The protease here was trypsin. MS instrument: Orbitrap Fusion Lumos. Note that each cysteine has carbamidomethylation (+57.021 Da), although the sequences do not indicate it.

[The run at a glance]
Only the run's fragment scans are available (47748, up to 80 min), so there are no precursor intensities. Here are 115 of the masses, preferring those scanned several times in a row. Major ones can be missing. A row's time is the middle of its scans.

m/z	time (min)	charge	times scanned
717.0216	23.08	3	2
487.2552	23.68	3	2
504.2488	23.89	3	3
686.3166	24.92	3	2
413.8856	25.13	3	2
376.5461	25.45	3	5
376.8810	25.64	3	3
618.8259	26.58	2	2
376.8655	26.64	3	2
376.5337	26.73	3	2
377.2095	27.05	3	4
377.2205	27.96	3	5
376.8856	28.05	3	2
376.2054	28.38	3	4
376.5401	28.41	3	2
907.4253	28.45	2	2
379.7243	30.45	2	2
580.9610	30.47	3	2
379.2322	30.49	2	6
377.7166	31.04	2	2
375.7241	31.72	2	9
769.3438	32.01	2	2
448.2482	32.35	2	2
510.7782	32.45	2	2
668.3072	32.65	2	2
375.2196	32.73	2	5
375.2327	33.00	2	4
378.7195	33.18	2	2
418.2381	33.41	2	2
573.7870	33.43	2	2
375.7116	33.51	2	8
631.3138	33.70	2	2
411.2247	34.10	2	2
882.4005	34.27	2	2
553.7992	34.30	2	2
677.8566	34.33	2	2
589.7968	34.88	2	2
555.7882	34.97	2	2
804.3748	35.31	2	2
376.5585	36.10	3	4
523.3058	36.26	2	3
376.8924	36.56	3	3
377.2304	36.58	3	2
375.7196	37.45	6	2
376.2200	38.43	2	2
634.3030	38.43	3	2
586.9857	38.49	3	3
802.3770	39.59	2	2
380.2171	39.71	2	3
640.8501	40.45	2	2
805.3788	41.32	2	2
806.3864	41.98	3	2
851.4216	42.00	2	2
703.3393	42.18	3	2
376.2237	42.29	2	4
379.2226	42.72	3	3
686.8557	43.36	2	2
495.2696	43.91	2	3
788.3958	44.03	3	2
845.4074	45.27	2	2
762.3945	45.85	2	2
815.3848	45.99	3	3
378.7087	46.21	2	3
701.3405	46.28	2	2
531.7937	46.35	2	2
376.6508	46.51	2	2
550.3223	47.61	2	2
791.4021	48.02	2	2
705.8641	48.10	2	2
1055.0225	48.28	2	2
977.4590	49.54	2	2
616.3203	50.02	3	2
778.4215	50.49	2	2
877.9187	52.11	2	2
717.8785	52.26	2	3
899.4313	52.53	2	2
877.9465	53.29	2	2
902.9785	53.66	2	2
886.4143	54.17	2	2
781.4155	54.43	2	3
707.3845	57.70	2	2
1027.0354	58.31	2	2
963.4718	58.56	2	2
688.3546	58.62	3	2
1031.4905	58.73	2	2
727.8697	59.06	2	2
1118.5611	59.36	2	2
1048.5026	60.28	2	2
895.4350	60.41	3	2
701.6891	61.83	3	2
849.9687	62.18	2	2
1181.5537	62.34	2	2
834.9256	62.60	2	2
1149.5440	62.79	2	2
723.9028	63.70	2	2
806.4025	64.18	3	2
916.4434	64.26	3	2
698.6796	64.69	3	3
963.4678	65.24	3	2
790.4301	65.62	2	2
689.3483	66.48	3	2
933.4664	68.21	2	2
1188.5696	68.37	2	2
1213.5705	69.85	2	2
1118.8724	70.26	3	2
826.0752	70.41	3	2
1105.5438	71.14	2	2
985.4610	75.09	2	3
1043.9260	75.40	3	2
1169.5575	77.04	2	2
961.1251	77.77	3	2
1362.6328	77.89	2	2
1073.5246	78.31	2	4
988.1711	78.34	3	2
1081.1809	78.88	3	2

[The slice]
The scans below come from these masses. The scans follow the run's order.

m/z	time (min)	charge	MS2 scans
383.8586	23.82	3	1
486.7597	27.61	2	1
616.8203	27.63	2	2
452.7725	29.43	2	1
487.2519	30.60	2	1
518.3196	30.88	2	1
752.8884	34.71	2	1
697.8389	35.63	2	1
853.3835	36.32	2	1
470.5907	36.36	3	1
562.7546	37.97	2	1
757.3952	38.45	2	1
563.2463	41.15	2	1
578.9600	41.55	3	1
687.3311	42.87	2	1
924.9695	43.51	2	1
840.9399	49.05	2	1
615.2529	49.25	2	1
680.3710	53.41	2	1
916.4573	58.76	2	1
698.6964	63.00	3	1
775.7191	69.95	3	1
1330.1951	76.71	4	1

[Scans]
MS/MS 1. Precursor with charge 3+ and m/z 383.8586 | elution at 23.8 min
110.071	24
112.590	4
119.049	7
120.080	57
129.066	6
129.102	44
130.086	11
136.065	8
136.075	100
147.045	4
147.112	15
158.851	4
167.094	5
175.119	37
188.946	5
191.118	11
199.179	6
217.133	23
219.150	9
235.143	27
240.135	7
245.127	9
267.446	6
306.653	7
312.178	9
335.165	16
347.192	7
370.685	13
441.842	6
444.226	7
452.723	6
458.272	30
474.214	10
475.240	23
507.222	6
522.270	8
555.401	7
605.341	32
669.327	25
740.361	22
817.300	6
Call: YVFAGHYHR
ID confidence: secure
Alternatives: none
Assignments: 110.071 -> H immonium, 120.080 -> F immonium, 129.066 -> int(AG), 136.075 -> Y immonium, 175.119 -> y(1), 235.143 -> a(2), 245.127 -> b(2)-H2O, 306.653 -> y(4)^2+, 312.178 -> y(2), 335.165 -> y(5)^2+, 370.685 -> y(6)^2+, 444.226 -> y(7)^2+, 475.240 -> y(3), 669.327 -> y(5), 740.361 -> y(6)

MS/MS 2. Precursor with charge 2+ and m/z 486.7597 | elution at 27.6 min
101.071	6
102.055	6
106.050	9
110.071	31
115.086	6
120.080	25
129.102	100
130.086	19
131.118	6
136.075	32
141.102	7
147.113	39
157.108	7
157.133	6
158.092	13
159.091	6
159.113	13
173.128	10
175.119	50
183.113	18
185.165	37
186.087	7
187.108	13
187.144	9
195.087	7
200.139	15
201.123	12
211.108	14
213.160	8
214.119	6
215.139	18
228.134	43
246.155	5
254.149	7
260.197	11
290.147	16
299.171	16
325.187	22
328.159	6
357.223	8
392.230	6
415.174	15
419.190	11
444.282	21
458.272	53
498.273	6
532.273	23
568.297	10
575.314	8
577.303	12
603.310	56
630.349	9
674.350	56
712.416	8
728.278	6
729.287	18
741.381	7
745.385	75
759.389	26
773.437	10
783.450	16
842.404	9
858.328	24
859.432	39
Call: INAAAIEDR
ID confidence: secure
Alternatives: none
Assignments: 102.055 -> E immonium, 157.108 -> y(1)-H2O, 158.092 -> y(1)-NH3, 175.119 -> y(1), 200.139 -> a(2), 211.108 -> b(2)-NH3, 214.119 -> int(AAA), 228.134 -> b(2), 290.147 -> y(2), 299.171 -> b(3), 419.190 -> y(3), 532.273 -> y(4), 603.310 -> y(5), 674.350 -> y(6), 745.385 -> y(7), 842.404 -> y(8)-NH3, 859.432 -> y(8)

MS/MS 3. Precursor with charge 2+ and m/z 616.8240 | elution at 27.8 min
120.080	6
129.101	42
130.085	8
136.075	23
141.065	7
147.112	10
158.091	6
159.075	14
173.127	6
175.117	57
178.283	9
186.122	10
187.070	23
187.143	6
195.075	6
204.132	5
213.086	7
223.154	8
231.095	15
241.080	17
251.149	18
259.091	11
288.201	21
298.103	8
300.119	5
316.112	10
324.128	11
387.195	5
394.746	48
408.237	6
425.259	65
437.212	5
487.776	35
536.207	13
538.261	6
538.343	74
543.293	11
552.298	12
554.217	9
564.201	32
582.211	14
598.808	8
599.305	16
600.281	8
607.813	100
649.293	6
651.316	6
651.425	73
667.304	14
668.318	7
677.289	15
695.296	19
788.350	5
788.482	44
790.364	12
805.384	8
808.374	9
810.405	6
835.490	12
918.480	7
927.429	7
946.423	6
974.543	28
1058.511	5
Call: EEGEHLIHLR
ID confidence: secure
Alternatives: none
Assignments: 158.091 -> y(1)-NH3, 159.075 -> int(EG-CO), 175.117 -> y(1), 187.070 -> int(EG), 223.154 -> int(HL-CO), 231.095 -> a(2), 241.080 -> b(2)-H2O, 251.149 -> int(HL), 259.091 -> b(2), 288.201 -> y(2), 298.103 -> b(3)-H2O, 316.112 -> b(3), 324.128 -> int(GEH), 394.746 -> y(6)^2+, 408.237 -> y(3)-NH3, 425.259 -> y(3), 437.212 -> int(GEHL), 487.776 -> y(8)^2+, 538.343 -> y(4), 543.293 -> y(9)-H2O^2+, 552.298 -> y(9)^2+, 554.217 -> a(5), 564.201 -> b(5)-H2O, 582.211 -> b(5), 607.813 -> prec-H2O^2+, 651.425 -> y(5), 667.304 -> a(6), 677.289 -> b(6)-H2O, 695.296 -> b(6), 788.482 -> y(6), 790.364 -> b(7)-H2O, 808.374 -> b(7), 927.429 -> b(8)-H2O, 974.543 -> y(8), 1058.511 -> b(9)

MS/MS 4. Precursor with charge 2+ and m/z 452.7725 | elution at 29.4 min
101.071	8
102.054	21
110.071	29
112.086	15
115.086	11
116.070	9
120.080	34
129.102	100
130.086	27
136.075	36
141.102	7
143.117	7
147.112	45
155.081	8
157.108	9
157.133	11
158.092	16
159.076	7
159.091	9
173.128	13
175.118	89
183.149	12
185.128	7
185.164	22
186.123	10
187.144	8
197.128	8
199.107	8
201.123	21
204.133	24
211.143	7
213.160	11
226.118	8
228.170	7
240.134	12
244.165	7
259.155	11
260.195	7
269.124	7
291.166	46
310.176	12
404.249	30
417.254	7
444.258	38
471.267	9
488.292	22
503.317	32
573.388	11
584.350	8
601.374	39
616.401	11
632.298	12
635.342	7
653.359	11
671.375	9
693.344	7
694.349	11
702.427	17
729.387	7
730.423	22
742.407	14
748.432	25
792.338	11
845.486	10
Call: RFLALER
ID confidence: probable
Alternatives: none
Assignments: 102.054 -> E immonium, 112.086 -> R-NH3 immonium, 120.080 -> F immonium, 157.108 -> y(1)-H2O, 158.092 -> y(1)-NH3, 175.118 -> y(1), 417.254 -> b(3), 444.258 -> prec-NH3^2+, 471.267 -> b(4)-NH3, 488.292 -> b(4), 584.350 -> b(5)-NH3, 601.374 -> b(5), 702.427 -> a(6), 730.423 -> b(6), 748.432 -> y(6)

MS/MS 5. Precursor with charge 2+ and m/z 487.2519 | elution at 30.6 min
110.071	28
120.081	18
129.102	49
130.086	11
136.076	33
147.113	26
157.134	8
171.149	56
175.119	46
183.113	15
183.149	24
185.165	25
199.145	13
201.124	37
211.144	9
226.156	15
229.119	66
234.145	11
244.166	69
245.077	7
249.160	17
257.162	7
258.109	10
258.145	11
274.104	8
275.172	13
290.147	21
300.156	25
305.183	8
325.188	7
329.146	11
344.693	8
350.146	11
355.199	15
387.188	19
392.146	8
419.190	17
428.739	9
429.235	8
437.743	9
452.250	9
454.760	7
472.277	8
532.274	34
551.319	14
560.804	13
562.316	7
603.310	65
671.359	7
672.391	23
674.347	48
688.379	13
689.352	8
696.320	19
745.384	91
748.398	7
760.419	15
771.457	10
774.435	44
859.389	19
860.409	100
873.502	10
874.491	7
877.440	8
Relative to scan 2, the neutral mass is about 0.98 Da heavier. Recurring here: scan 2's y(1), y(2), y(3), y(4), y(5), y(6) and y(7). Moved by the same mass: scan 2's b(2) to 229.119, b(3) to 300.156, y(8) to 860.409.
Call: IN[Deamidated]AAAIEDR
ID confidence: secure
Alternatives: none
Assignments: 175.119 -> y(1), 201.124 -> a(2), 229.119 -> b(2), 258.109 -> int(N[Deamidated]AA), 290.147 -> y(2), 300.156 -> b(3), 329.146 -> int(N[Deamidated]AAA), 419.190 -> y(3), 532.274 -> y(4), 603.310 -> y(5), 674.347 -> y(6), 745.384 -> y(7), 860.409 -> y(8)

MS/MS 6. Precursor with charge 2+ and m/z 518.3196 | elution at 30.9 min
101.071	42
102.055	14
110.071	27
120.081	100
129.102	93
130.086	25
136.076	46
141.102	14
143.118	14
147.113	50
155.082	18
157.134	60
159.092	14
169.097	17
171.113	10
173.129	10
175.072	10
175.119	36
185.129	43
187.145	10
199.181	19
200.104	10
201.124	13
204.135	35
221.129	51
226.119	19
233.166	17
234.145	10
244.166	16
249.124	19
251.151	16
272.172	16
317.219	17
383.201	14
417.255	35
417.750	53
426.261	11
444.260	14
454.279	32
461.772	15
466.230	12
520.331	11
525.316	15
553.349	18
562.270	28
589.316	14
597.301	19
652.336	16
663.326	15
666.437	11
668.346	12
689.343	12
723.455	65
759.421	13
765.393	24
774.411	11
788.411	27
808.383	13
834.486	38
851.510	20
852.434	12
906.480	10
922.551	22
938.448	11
Call: LAQGLVHLGK
ID confidence: secure
Alternatives: none
Assignments: 101.071 -> Q immonium, 110.071 -> H immonium, 129.102 -> y(1)-H2O, 130.086 -> y(1)-NH3, 147.113 -> y(1), 157.134 -> a(2), 185.129 -> b(2), 204.135 -> y(2), 317.219 -> y(3), 417.750 -> y(8)-NH3^2+, 426.261 -> y(8)^2+, 454.279 -> y(4), 461.772 -> y(9)^2+, 553.349 -> y(5), 666.437 -> y(6), 723.455 -> y(7), 834.486 -> y(8)-NH3, 851.510 -> y(8), 922.551 -> y(9)

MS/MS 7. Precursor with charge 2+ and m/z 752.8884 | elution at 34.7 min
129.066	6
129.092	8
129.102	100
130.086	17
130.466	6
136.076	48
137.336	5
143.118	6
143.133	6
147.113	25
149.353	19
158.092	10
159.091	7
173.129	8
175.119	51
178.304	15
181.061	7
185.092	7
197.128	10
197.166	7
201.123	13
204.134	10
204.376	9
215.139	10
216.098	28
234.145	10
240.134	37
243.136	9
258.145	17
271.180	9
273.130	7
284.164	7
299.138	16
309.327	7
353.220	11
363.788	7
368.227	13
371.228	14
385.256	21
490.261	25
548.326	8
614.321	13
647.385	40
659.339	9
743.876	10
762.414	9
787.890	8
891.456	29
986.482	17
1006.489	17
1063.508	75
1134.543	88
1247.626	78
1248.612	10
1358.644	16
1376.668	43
Call: KELAGDEDVYPLR
ID confidence: secure
Alternatives: none
Assignments: 129.066 -> int(AG), 136.076 -> Y immonium, 158.092 -> y(1)-NH3, 175.119 -> y(1), 215.139 -> int(EL-CO), 240.134 -> b(2)-H2O, 243.136 -> int(EL), 258.145 -> b(2), 353.220 -> b(3)-H2O, 368.227 -> y(3)-NH3, 371.228 -> b(3), 385.256 -> y(3), 647.385 -> y(5), 743.876 -> prec-H2O^2+, 762.414 -> y(6), 891.456 -> y(7), 1006.489 -> y(8), 1063.508 -> y(9), 1134.543 -> y(10), 1247.626 -> y(11), 1376.668 -> y(12)

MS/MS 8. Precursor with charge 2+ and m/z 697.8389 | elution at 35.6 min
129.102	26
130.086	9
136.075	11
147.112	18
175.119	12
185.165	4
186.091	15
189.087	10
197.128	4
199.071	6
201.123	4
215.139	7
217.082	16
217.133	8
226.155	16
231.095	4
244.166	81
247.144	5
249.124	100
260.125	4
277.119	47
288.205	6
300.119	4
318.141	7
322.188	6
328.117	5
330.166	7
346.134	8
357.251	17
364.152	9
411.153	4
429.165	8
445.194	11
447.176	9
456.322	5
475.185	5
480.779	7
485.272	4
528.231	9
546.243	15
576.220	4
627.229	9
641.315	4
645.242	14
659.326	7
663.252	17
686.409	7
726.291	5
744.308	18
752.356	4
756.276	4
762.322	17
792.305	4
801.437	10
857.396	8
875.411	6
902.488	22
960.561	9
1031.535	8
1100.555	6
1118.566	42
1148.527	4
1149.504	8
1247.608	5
Call: FESETDTEVIPK
ID confidence: secure
Alternatives: none
Assignments: 129.102 -> y(1)-H2O, 130.086 -> y(1)-NH3, 147.112 -> y(1), 189.087 -> int(ES-CO), 199.071 -> int(ES-H2O), 217.082 -> int(ES), 226.155 -> y(2)-H2O, 244.166 -> y(2), 249.124 -> a(2), 277.119 -> b(2), 330.166 -> int(TEV), 357.251 -> y(3), 364.152 -> b(3), 445.194 -> int(DTEV), 447.176 -> int(ESET), 456.322 -> y(4), 475.185 -> b(4)-H2O, 686.409 -> y(6), 792.305 -> b(7)-H2O, 801.437 -> y(7), 902.488 -> y(8), 1031.535 -> y(9), 1100.555 -> y(10)-H2O, 1118.566 -> y(10), 1247.608 -> y(11)

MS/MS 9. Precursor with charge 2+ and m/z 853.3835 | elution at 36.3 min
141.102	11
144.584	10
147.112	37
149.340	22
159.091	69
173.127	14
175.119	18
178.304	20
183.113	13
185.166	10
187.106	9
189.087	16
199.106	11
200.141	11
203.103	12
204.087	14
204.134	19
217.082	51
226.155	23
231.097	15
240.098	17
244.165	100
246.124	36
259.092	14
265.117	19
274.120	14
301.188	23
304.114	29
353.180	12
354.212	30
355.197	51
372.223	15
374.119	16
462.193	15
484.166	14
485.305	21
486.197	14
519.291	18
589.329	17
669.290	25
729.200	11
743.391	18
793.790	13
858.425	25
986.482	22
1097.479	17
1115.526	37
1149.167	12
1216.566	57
Call: TDSWTEQN[Deamidated]EEIQPK
ID confidence: secure
Alternatives: none
Assignments: 147.112 -> y(1), 159.091 -> W immonium, 189.087 -> a(2), 203.103 -> int(TE-CO), 217.082 -> b(2), 226.155 -> y(2)-H2O, 231.097 -> int(TE), 244.165 -> y(2), 246.124 -> int(SW-CO), 259.092 -> int(EE), 274.120 -> int(SW), 304.114 -> b(3), 354.212 -> y(3)-H2O, 355.197 -> y(3)-NH3, 372.223 -> y(3), 374.119 -> int(N[Deamidated]EE), 485.305 -> y(4), 743.391 -> y(6), 858.425 -> y(7), 986.482 -> y(8), 1115.526 -> y(9), 1216.566 -> y(10)

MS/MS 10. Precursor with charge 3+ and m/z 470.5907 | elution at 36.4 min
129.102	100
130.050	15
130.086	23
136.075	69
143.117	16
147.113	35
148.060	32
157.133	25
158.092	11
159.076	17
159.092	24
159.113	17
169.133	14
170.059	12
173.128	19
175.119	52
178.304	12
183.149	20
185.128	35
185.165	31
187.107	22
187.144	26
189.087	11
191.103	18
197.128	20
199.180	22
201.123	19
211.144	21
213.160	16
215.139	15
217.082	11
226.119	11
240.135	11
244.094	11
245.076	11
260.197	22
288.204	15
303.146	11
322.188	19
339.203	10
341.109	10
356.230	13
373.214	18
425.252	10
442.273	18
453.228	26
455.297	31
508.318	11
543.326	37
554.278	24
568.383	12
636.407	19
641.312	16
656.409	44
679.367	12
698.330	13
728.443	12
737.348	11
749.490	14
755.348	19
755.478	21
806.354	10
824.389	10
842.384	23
Call: KNIVLSGGSTMFR
ID confidence: secure
Alternatives: none
Assignments: 158.092 -> y(1)-NH3, 175.119 -> y(1), 226.119 -> b(2)-NH3, 322.188 -> y(2), 339.203 -> b(3)-NH3, 356.230 -> b(3), 453.228 -> y(3), 455.297 -> b(4), 554.278 -> y(4), 568.383 -> b(5), 641.312 -> y(5), 698.330 -> y(6), 737.348 -> y(7)-H2O, 755.348 -> y(7), 842.384 -> y(8)

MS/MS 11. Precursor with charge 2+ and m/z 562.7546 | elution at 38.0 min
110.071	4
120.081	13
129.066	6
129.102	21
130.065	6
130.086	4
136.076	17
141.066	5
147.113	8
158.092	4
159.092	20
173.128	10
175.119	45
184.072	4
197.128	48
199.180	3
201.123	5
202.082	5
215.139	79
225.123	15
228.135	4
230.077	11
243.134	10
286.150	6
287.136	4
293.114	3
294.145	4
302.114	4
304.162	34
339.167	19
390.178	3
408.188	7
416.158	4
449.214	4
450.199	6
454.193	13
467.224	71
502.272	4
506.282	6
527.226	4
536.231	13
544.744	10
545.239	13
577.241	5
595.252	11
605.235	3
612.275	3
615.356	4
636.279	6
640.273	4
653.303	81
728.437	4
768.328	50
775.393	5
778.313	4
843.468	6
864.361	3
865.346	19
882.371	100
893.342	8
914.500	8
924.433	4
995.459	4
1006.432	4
Call: ELNDWYER
ID confidence: secure
Alternatives: none
Assignments: 136.076 -> Y immonium, 158.092 -> y(1)-NH3, 159.092 -> W immonium, 175.119 -> y(1), 202.082 -> int(ND-CO), 215.139 -> a(2), 225.123 -> b(2)-H2O, 228.135 -> int(LN), 230.077 -> int(ND), 243.134 -> b(2), 286.150 -> y(2)-H2O, 287.136 -> y(2)-NH3, 293.114 -> int(YE), 302.114 -> int(DW), 304.162 -> y(2), 339.167 -> b(3)-H2O, 416.158 -> int(NDW), 449.214 -> y(3)-H2O, 450.199 -> y(3)-NH3, 454.193 -> b(4)-H2O, 467.224 -> y(3), 636.279 -> y(4)-NH3, 640.273 -> b(5)-H2O, 653.303 -> y(4), 768.328 -> y(5), 864.361 -> y(6)-H2O, 865.346 -> y(6)-NH3, 882.371 -> y(6), 995.459 -> y(7)

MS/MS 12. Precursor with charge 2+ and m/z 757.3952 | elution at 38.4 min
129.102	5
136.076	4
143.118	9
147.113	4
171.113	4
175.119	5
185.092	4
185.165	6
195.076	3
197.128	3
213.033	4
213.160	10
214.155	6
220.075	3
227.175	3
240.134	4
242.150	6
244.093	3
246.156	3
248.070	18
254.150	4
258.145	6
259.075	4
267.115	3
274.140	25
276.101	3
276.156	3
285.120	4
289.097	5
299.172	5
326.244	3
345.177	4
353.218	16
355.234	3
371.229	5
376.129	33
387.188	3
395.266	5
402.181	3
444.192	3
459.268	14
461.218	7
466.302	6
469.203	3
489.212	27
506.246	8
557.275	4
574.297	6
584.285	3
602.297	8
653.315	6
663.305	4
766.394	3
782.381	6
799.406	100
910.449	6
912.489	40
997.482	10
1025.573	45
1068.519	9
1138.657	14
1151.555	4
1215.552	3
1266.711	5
Call: SCQLIIPQN[Deamidated]QVGR
ID confidence: secure
Alternatives: none
Assignments: 175.119 -> y(1), 214.155 -> int(QL-CO), 220.075 -> a(2), 227.175 -> int(LI), 242.150 -> int(QL), 244.093 -> int(QN[Deamidated]), 248.070 -> b(2), 289.097 -> int(CQ), 355.234 -> int(QLI), 376.129 -> b(3), 402.181 -> int(CQL), 459.268 -> y(4), 461.218 -> a(4), 469.203 -> int(PQN[Deamidated]Q), 489.212 -> b(4), 574.297 -> y(5), 584.285 -> b(5)-H2O, 602.297 -> b(5), 782.381 -> y(7)-NH3, 799.406 -> y(7), 912.489 -> y(8), 1025.573 -> y(9), 1138.657 -> y(10), 1266.711 -> y(11)

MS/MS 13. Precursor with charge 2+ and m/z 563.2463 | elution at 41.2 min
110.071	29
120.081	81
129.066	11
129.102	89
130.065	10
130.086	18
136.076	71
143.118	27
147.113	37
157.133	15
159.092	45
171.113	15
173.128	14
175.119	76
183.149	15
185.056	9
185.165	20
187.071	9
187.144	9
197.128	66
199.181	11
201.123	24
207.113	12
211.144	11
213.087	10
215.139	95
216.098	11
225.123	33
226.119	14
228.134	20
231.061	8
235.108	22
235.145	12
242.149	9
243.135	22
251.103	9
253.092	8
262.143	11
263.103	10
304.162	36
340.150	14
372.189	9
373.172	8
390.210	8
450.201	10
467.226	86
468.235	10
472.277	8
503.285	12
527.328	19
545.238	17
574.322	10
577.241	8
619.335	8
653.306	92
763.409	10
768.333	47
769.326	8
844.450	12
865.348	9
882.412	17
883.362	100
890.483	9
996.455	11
Relative to scan 11, the neutral mass is about 0.98 Da heavier. Shared peaks include scan 11's b(2), y(1), y(2), y(3), y(4) and y(5). Shifted by that mass: scan 11's y(6) to 883.362.
Call: ELN[Deamidated]DWYER
ID confidence: secure
Alternatives: none
Assignments: 136.076 -> Y immonium, 159.092 -> W immonium, 175.119 -> y(1), 215.139 -> a(2), 225.123 -> b(2)-H2O, 231.061 -> int(N[Deamidated]D), 243.135 -> b(2), 304.162 -> y(2), 340.150 -> b(3)-H2O, 450.201 -> y(3)-NH3, 467.226 -> y(3), 653.306 -> y(4), 768.333 -> y(5), 865.348 -> y(6)-H2O, 883.362 -> y(6)

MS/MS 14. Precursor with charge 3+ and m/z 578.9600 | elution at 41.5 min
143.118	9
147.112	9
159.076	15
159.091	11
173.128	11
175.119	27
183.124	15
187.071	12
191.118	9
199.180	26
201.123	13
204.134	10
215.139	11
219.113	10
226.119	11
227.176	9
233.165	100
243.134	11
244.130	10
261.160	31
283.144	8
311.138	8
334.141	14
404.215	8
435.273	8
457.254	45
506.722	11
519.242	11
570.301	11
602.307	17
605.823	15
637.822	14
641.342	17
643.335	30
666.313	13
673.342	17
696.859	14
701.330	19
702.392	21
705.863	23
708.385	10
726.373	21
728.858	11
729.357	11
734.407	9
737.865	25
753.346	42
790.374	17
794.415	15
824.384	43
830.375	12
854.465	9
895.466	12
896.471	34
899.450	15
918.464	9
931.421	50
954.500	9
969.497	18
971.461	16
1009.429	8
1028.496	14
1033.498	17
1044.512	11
Call: none found

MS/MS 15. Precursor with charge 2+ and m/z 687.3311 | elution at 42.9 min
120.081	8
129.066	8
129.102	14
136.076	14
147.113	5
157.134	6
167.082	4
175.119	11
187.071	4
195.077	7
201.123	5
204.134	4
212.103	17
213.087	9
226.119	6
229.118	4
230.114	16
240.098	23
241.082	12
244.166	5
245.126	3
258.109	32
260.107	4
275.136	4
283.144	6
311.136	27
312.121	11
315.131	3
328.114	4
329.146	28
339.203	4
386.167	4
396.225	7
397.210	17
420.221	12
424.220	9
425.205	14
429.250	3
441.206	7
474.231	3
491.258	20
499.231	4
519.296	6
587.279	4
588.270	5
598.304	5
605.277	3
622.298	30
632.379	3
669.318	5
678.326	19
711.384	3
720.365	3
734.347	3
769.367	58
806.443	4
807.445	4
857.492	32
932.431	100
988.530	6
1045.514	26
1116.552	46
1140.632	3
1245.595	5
Call: no peptide assigned

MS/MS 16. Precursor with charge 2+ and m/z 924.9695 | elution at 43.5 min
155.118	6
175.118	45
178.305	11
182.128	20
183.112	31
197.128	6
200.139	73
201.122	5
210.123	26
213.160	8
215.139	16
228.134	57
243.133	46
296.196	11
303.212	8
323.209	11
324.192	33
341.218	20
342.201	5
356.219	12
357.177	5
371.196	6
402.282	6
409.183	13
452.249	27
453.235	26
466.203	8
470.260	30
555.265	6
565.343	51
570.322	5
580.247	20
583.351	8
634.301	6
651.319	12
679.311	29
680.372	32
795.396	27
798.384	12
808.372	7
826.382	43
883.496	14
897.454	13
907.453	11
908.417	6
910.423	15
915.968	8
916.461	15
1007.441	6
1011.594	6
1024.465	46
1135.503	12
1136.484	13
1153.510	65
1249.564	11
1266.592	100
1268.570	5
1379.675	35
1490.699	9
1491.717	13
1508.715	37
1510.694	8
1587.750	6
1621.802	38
Call: QVIEILENDDDYVKR
ID confidence: secure
Alternatives: none
Assignments: 175.118 -> y(1), 200.139 -> a(2), 210.123 -> b(2)-H2O, 213.160 -> int(VI), 215.139 -> int(IE-CO), 228.134 -> b(2), 243.133 -> int(IE), 303.212 -> y(2), 323.209 -> b(3)-H2O, 324.192 -> b(3)-NH3, 341.218 -> b(3), 342.201 -> int(VIE), 356.219 -> int(IEI), 357.177 -> int(LEN), 402.282 -> y(3), 452.249 -> b(4)-H2O, 453.235 -> b(4)-NH3, 470.260 -> b(4), 565.343 -> y(4), 680.372 -> y(5), 795.396 -> y(6), 910.423 -> y(7), 915.968 -> prec-H2O^2+, 916.461 -> prec-NH3^2+, 1007.441 -> y(8)-NH3, 1024.465 -> y(8), 1135.503 -> y(9)-H2O, 1136.484 -> y(9)-NH3, 1153.510 -> y(9), 1249.564 -> y(10)-NH3, 1266.592 -> y(10), 1379.675 -> y(11), 1490.699 -> y(12)-H2O, 1508.715 -> y(12), 1621.802 -> y(13)

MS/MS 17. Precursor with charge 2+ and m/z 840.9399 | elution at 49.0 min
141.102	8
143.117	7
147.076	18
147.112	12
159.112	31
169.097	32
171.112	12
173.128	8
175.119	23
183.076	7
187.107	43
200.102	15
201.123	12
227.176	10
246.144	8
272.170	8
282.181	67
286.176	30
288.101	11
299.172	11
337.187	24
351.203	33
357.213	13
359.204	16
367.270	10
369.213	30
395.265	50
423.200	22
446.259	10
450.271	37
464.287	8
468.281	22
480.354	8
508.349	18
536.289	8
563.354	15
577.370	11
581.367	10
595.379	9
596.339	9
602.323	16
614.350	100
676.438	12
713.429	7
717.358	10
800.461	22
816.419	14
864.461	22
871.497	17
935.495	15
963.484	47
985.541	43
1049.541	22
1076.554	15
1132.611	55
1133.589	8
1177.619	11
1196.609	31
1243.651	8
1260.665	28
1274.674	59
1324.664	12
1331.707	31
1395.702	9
Call: SVVAQFNASQLITM[Oxidation]R
ID confidence: secure
Alternatives: none
Assignments: 159.112 -> a(2), 169.097 -> b(2)-H2O, 175.119 -> y(1), 187.107 -> b(2), 286.176 -> b(3), 299.172 -> int(VAQ), 357.213 -> b(4), 359.204 -> y(3)-CH4SO, 423.200 -> y(3), 536.289 -> y(4), 713.429 -> y(6)-CH4SO, 800.461 -> y(7)-CH4SO, 864.461 -> y(7), 871.497 -> y(8)-CH4SO, 935.495 -> y(8), 985.541 -> y(9)-CH4SO, 1049.541 -> y(9), 1132.611 -> y(10)-CH4SO, 1196.609 -> y(10), 1260.665 -> y(11)-CH4SO, 1324.664 -> y(11), 1331.707 -> y(12)-CH4SO, 1395.702 -> y(12)

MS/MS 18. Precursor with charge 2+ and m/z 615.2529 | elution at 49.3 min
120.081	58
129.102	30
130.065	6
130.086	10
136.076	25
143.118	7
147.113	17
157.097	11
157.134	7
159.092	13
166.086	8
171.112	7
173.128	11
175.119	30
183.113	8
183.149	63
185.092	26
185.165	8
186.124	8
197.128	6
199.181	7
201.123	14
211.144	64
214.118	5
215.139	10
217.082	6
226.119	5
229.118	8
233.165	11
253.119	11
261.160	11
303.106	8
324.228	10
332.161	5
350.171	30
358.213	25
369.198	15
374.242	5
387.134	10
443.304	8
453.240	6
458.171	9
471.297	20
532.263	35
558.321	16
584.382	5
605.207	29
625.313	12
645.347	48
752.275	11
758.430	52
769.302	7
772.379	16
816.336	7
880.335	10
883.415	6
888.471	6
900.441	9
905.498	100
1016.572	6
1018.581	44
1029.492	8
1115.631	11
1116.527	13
Call: CPEAM[Oxidation]FQPSF
ID confidence: probable
Alternatives: none
Assignments: 120.081 -> F immonium, 166.086 -> y(1), 253.119 -> y(2), 332.161 -> y(3)-H2O, 350.171 -> y(3), 387.134 -> b(3), 458.171 -> b(4), 605.207 -> b(5), 752.275 -> b(6), 816.336 -> b(7)-CH4SO, 880.335 -> b(7)

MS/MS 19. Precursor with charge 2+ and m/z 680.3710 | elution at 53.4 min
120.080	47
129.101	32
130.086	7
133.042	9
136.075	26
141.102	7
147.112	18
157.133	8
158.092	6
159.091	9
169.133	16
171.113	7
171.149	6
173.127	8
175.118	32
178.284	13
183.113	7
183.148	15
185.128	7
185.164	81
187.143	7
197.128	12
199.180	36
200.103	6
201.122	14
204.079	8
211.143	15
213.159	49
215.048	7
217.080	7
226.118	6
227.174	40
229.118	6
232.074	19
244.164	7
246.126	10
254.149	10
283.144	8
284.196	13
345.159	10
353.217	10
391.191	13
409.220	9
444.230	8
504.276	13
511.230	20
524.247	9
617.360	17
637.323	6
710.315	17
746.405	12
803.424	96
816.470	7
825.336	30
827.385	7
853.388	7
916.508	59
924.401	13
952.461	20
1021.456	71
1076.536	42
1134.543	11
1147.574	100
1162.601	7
Call: VIACIGELLSER
ID confidence: secure
Alternatives: none
Assignments: 133.042 -> C(cam) immonium, 157.133 -> int(IA-CO), 158.092 -> y(1)-NH3, 171.113 -> int(IG), 173.127 -> int(LS-CO), 175.118 -> y(1), 183.113 -> int(LS-H2O), 185.128 -> int(IA), 185.164 -> a(2), 199.180 -> int(LL-CO), 201.122 -> int(LS), 204.079 -> int(AC-CO), 213.159 -> b(2), 217.080 -> int(SE), 227.174 -> int(LL), 232.074 -> int(AC), 284.196 -> b(3), 345.159 -> int(IAC), 391.191 -> y(3), 444.230 -> b(4), 504.276 -> y(4), 617.360 -> y(5), 746.405 -> y(6), 803.424 -> y(7), 916.508 -> y(8), 1076.536 -> y(9), 1147.574 -> y(10)

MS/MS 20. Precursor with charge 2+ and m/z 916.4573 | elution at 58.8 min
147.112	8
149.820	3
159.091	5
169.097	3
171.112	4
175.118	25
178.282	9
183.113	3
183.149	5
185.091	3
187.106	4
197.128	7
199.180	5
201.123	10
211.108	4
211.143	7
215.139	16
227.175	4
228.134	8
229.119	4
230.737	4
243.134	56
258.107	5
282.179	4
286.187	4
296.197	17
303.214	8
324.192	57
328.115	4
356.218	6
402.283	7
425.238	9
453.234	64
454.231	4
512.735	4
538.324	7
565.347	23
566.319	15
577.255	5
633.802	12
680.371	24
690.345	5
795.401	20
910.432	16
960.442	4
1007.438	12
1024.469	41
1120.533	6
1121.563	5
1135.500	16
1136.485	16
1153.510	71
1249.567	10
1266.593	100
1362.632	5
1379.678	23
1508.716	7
Against scan 16, this peptide measures about 17.02 Da lighter. Recurring here: scan 16's y(5), y(6), y(7), y(8), y(9), y(10), y(11) and y(12). Moved by the same mass: scan 16's b(2) to 211.108, b(3) to 324.192, b(4) to 453.234.
Call: [Gln->pyro-Glu]-QVIEILENDDDYVKR
ID confidence: secure
Alternatives: none
Assignments: 175.118 -> y(1), 183.113 -> a(2), 199.180 -> int(IL-CO), 211.108 -> b(2), 215.139 -> int(IE-CO), 227.175 -> int(IL), 243.134 -> int(IE), 286.187 -> y(2)-NH3, 296.197 -> a(3), 303.214 -> y(2), 324.192 -> b(3), 356.218 -> int(IEI), 402.283 -> y(3), 425.238 -> a(4), 453.234 -> b(4), 512.735 -> y(8)^2+, 538.324 -> a(5), 565.347 -> y(4), 566.319 -> b(5), 577.255 -> y(9)^2+, 633.802 -> y(10)^2+, 680.371 -> y(5), 690.345 -> y(11)^2+, 795.401 -> y(6), 910.432 -> y(7), 1007.438 -> y(8)-NH3, 1024.469 -> y(8), 1136.485 -> y(9)-NH3, 1153.510 -> y(9), 1249.567 -> b(11)-H2O, 1266.593 -> y(10), 1379.678 -> y(11), 1508.716 -> y(12)

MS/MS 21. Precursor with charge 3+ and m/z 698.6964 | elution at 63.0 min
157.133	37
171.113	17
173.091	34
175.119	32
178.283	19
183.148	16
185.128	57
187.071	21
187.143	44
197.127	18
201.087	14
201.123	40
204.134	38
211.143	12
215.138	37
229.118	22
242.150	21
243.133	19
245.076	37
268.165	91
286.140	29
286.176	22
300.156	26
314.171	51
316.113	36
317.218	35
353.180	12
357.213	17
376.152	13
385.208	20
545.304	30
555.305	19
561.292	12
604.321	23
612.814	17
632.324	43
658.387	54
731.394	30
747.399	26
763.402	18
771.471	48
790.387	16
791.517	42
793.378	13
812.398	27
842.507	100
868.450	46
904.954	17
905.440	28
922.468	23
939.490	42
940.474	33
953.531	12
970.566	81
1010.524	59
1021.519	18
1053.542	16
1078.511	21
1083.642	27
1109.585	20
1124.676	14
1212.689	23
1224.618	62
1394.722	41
Call: ATLADEVGIDVAAHVAEDLGK
ID confidence: secure
Alternatives: none
Assignments: 173.091 -> b(2), 204.134 -> y(2), 242.150 -> int(VAA), 268.165 -> b(3)-H2O, 286.140 -> int(EVG), 286.176 -> b(3), 300.156 -> int(LAD), 316.113 -> int(ADE), 317.218 -> y(3), 357.213 -> b(4), 385.208 -> int(VGID), 555.305 -> y(11)^2+, 561.292 -> y(5), 612.814 -> y(12)^2+, 632.324 -> y(6), 731.394 -> y(7), 747.399 -> y(15)^2+, 868.450 -> y(8), 904.954 -> y(18)^2+, 922.468 -> y(9)-NH3, 939.490 -> y(9), 1010.524 -> y(10), 1109.585 -> y(11), 1224.618 -> y(12), 1394.722 -> y(14)

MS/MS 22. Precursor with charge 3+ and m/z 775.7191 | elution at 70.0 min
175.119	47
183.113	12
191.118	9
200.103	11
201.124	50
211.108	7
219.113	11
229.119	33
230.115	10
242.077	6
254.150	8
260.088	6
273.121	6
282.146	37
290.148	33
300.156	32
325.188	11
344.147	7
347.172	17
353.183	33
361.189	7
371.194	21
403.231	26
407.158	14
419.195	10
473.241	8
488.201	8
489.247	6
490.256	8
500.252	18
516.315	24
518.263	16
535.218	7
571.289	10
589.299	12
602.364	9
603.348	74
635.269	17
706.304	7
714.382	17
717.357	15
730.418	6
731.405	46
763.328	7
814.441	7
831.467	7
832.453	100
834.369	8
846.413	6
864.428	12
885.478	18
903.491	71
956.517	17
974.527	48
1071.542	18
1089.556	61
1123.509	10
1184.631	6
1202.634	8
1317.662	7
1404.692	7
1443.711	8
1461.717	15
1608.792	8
Call: EVAAFAQFGSDLDAATQSLLN[Deamidated]R
ID confidence: secure
Alternatives: none
Assignments: 175.119 -> y(1), 191.118 -> int(AF-CO), 200.103 -> int(AQ), 201.124 -> a(2), 211.108 -> b(2)-H2O, 219.113 -> int(AF), 229.119 -> b(2), 230.115 -> int(TQ), 242.077 -> int(GSD-H2O), 260.088 -> int(GSD), 273.121 -> y(2)-NH3, 282.146 -> b(3)-H2O, 290.148 -> y(2), 300.156 -> b(3), 344.147 -> int(DLD), 347.172 -> int(FAQ), 353.183 -> b(4)-H2O, 361.189 -> int(AAFA), 371.194 -> b(4), 403.231 -> y(3), 407.158 -> int(FGSD), 500.252 -> b(5)-H2O, 516.315 -> y(4), 518.263 -> b(5), 571.289 -> b(6)-H2O, 589.299 -> b(6), 603.348 -> y(5), 714.382 -> y(6)-NH3, 717.357 -> b(7), 731.405 -> y(6), 814.441 -> y(7)-H2O, 832.453 -> y(7), 846.413 -> b(8)-H2O, 864.428 -> b(8), 885.478 -> y(8)-H2O, 903.491 -> y(8), 956.517 -> y(9)-H2O, 974.527 -> y(9), 1071.542 -> y(10)-H2O, 1089.556 -> y(10), 1123.509 -> b(11), 1184.631 -> y(11)-H2O, 1202.634 -> y(11), 1317.662 -> y(12), 1404.692 -> y(13), 1443.711 -> y(14)-H2O, 1461.717 -> y(14), 1608.792 -> y(15)

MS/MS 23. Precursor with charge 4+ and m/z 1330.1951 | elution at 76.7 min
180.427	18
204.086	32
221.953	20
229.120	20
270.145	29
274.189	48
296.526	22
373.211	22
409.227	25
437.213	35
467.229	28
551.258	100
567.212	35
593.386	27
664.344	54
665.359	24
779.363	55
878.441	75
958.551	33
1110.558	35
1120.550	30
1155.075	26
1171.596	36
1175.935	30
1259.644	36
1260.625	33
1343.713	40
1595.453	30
Call: not identified

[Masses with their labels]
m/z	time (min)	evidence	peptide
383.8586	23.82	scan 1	YVFAGHYHR
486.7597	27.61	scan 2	INAAAIEDR
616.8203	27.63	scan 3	EEGEHLIHLR
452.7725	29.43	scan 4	RFLALER
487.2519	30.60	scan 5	IN[Deamidated]AAAIEDR
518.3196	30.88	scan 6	LAQGLVHLGK
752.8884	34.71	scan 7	KELAGDEDVYPLR
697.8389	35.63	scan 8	FESETDTEVIPK
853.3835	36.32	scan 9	TDSWTEQN[Deamidated]EEIQPK
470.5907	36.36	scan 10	KNIVLSGGSTMFR
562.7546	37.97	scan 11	ELNDWYER
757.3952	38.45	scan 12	SCQLIIPQN[Deamidated]QVGR
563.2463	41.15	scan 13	ELN[Deamidated]DWYER
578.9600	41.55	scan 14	unknown
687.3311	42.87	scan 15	unknown
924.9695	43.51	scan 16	QVIEILENDDDYVKR
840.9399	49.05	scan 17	SVVAQFNASQLITM[Oxidation]R
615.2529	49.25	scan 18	CPEAM[Oxidation]FQPSF
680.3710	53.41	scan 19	VIACIGELLSER
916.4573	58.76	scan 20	[Gln->pyro-Glu]-QVIEILENDDDYVKR
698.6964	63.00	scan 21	ATLADEVGIDVAAHVAEDLGK
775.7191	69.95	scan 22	EVAAFAQFGSDLDAATQSLLN[Deamidated]R
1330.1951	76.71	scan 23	unknown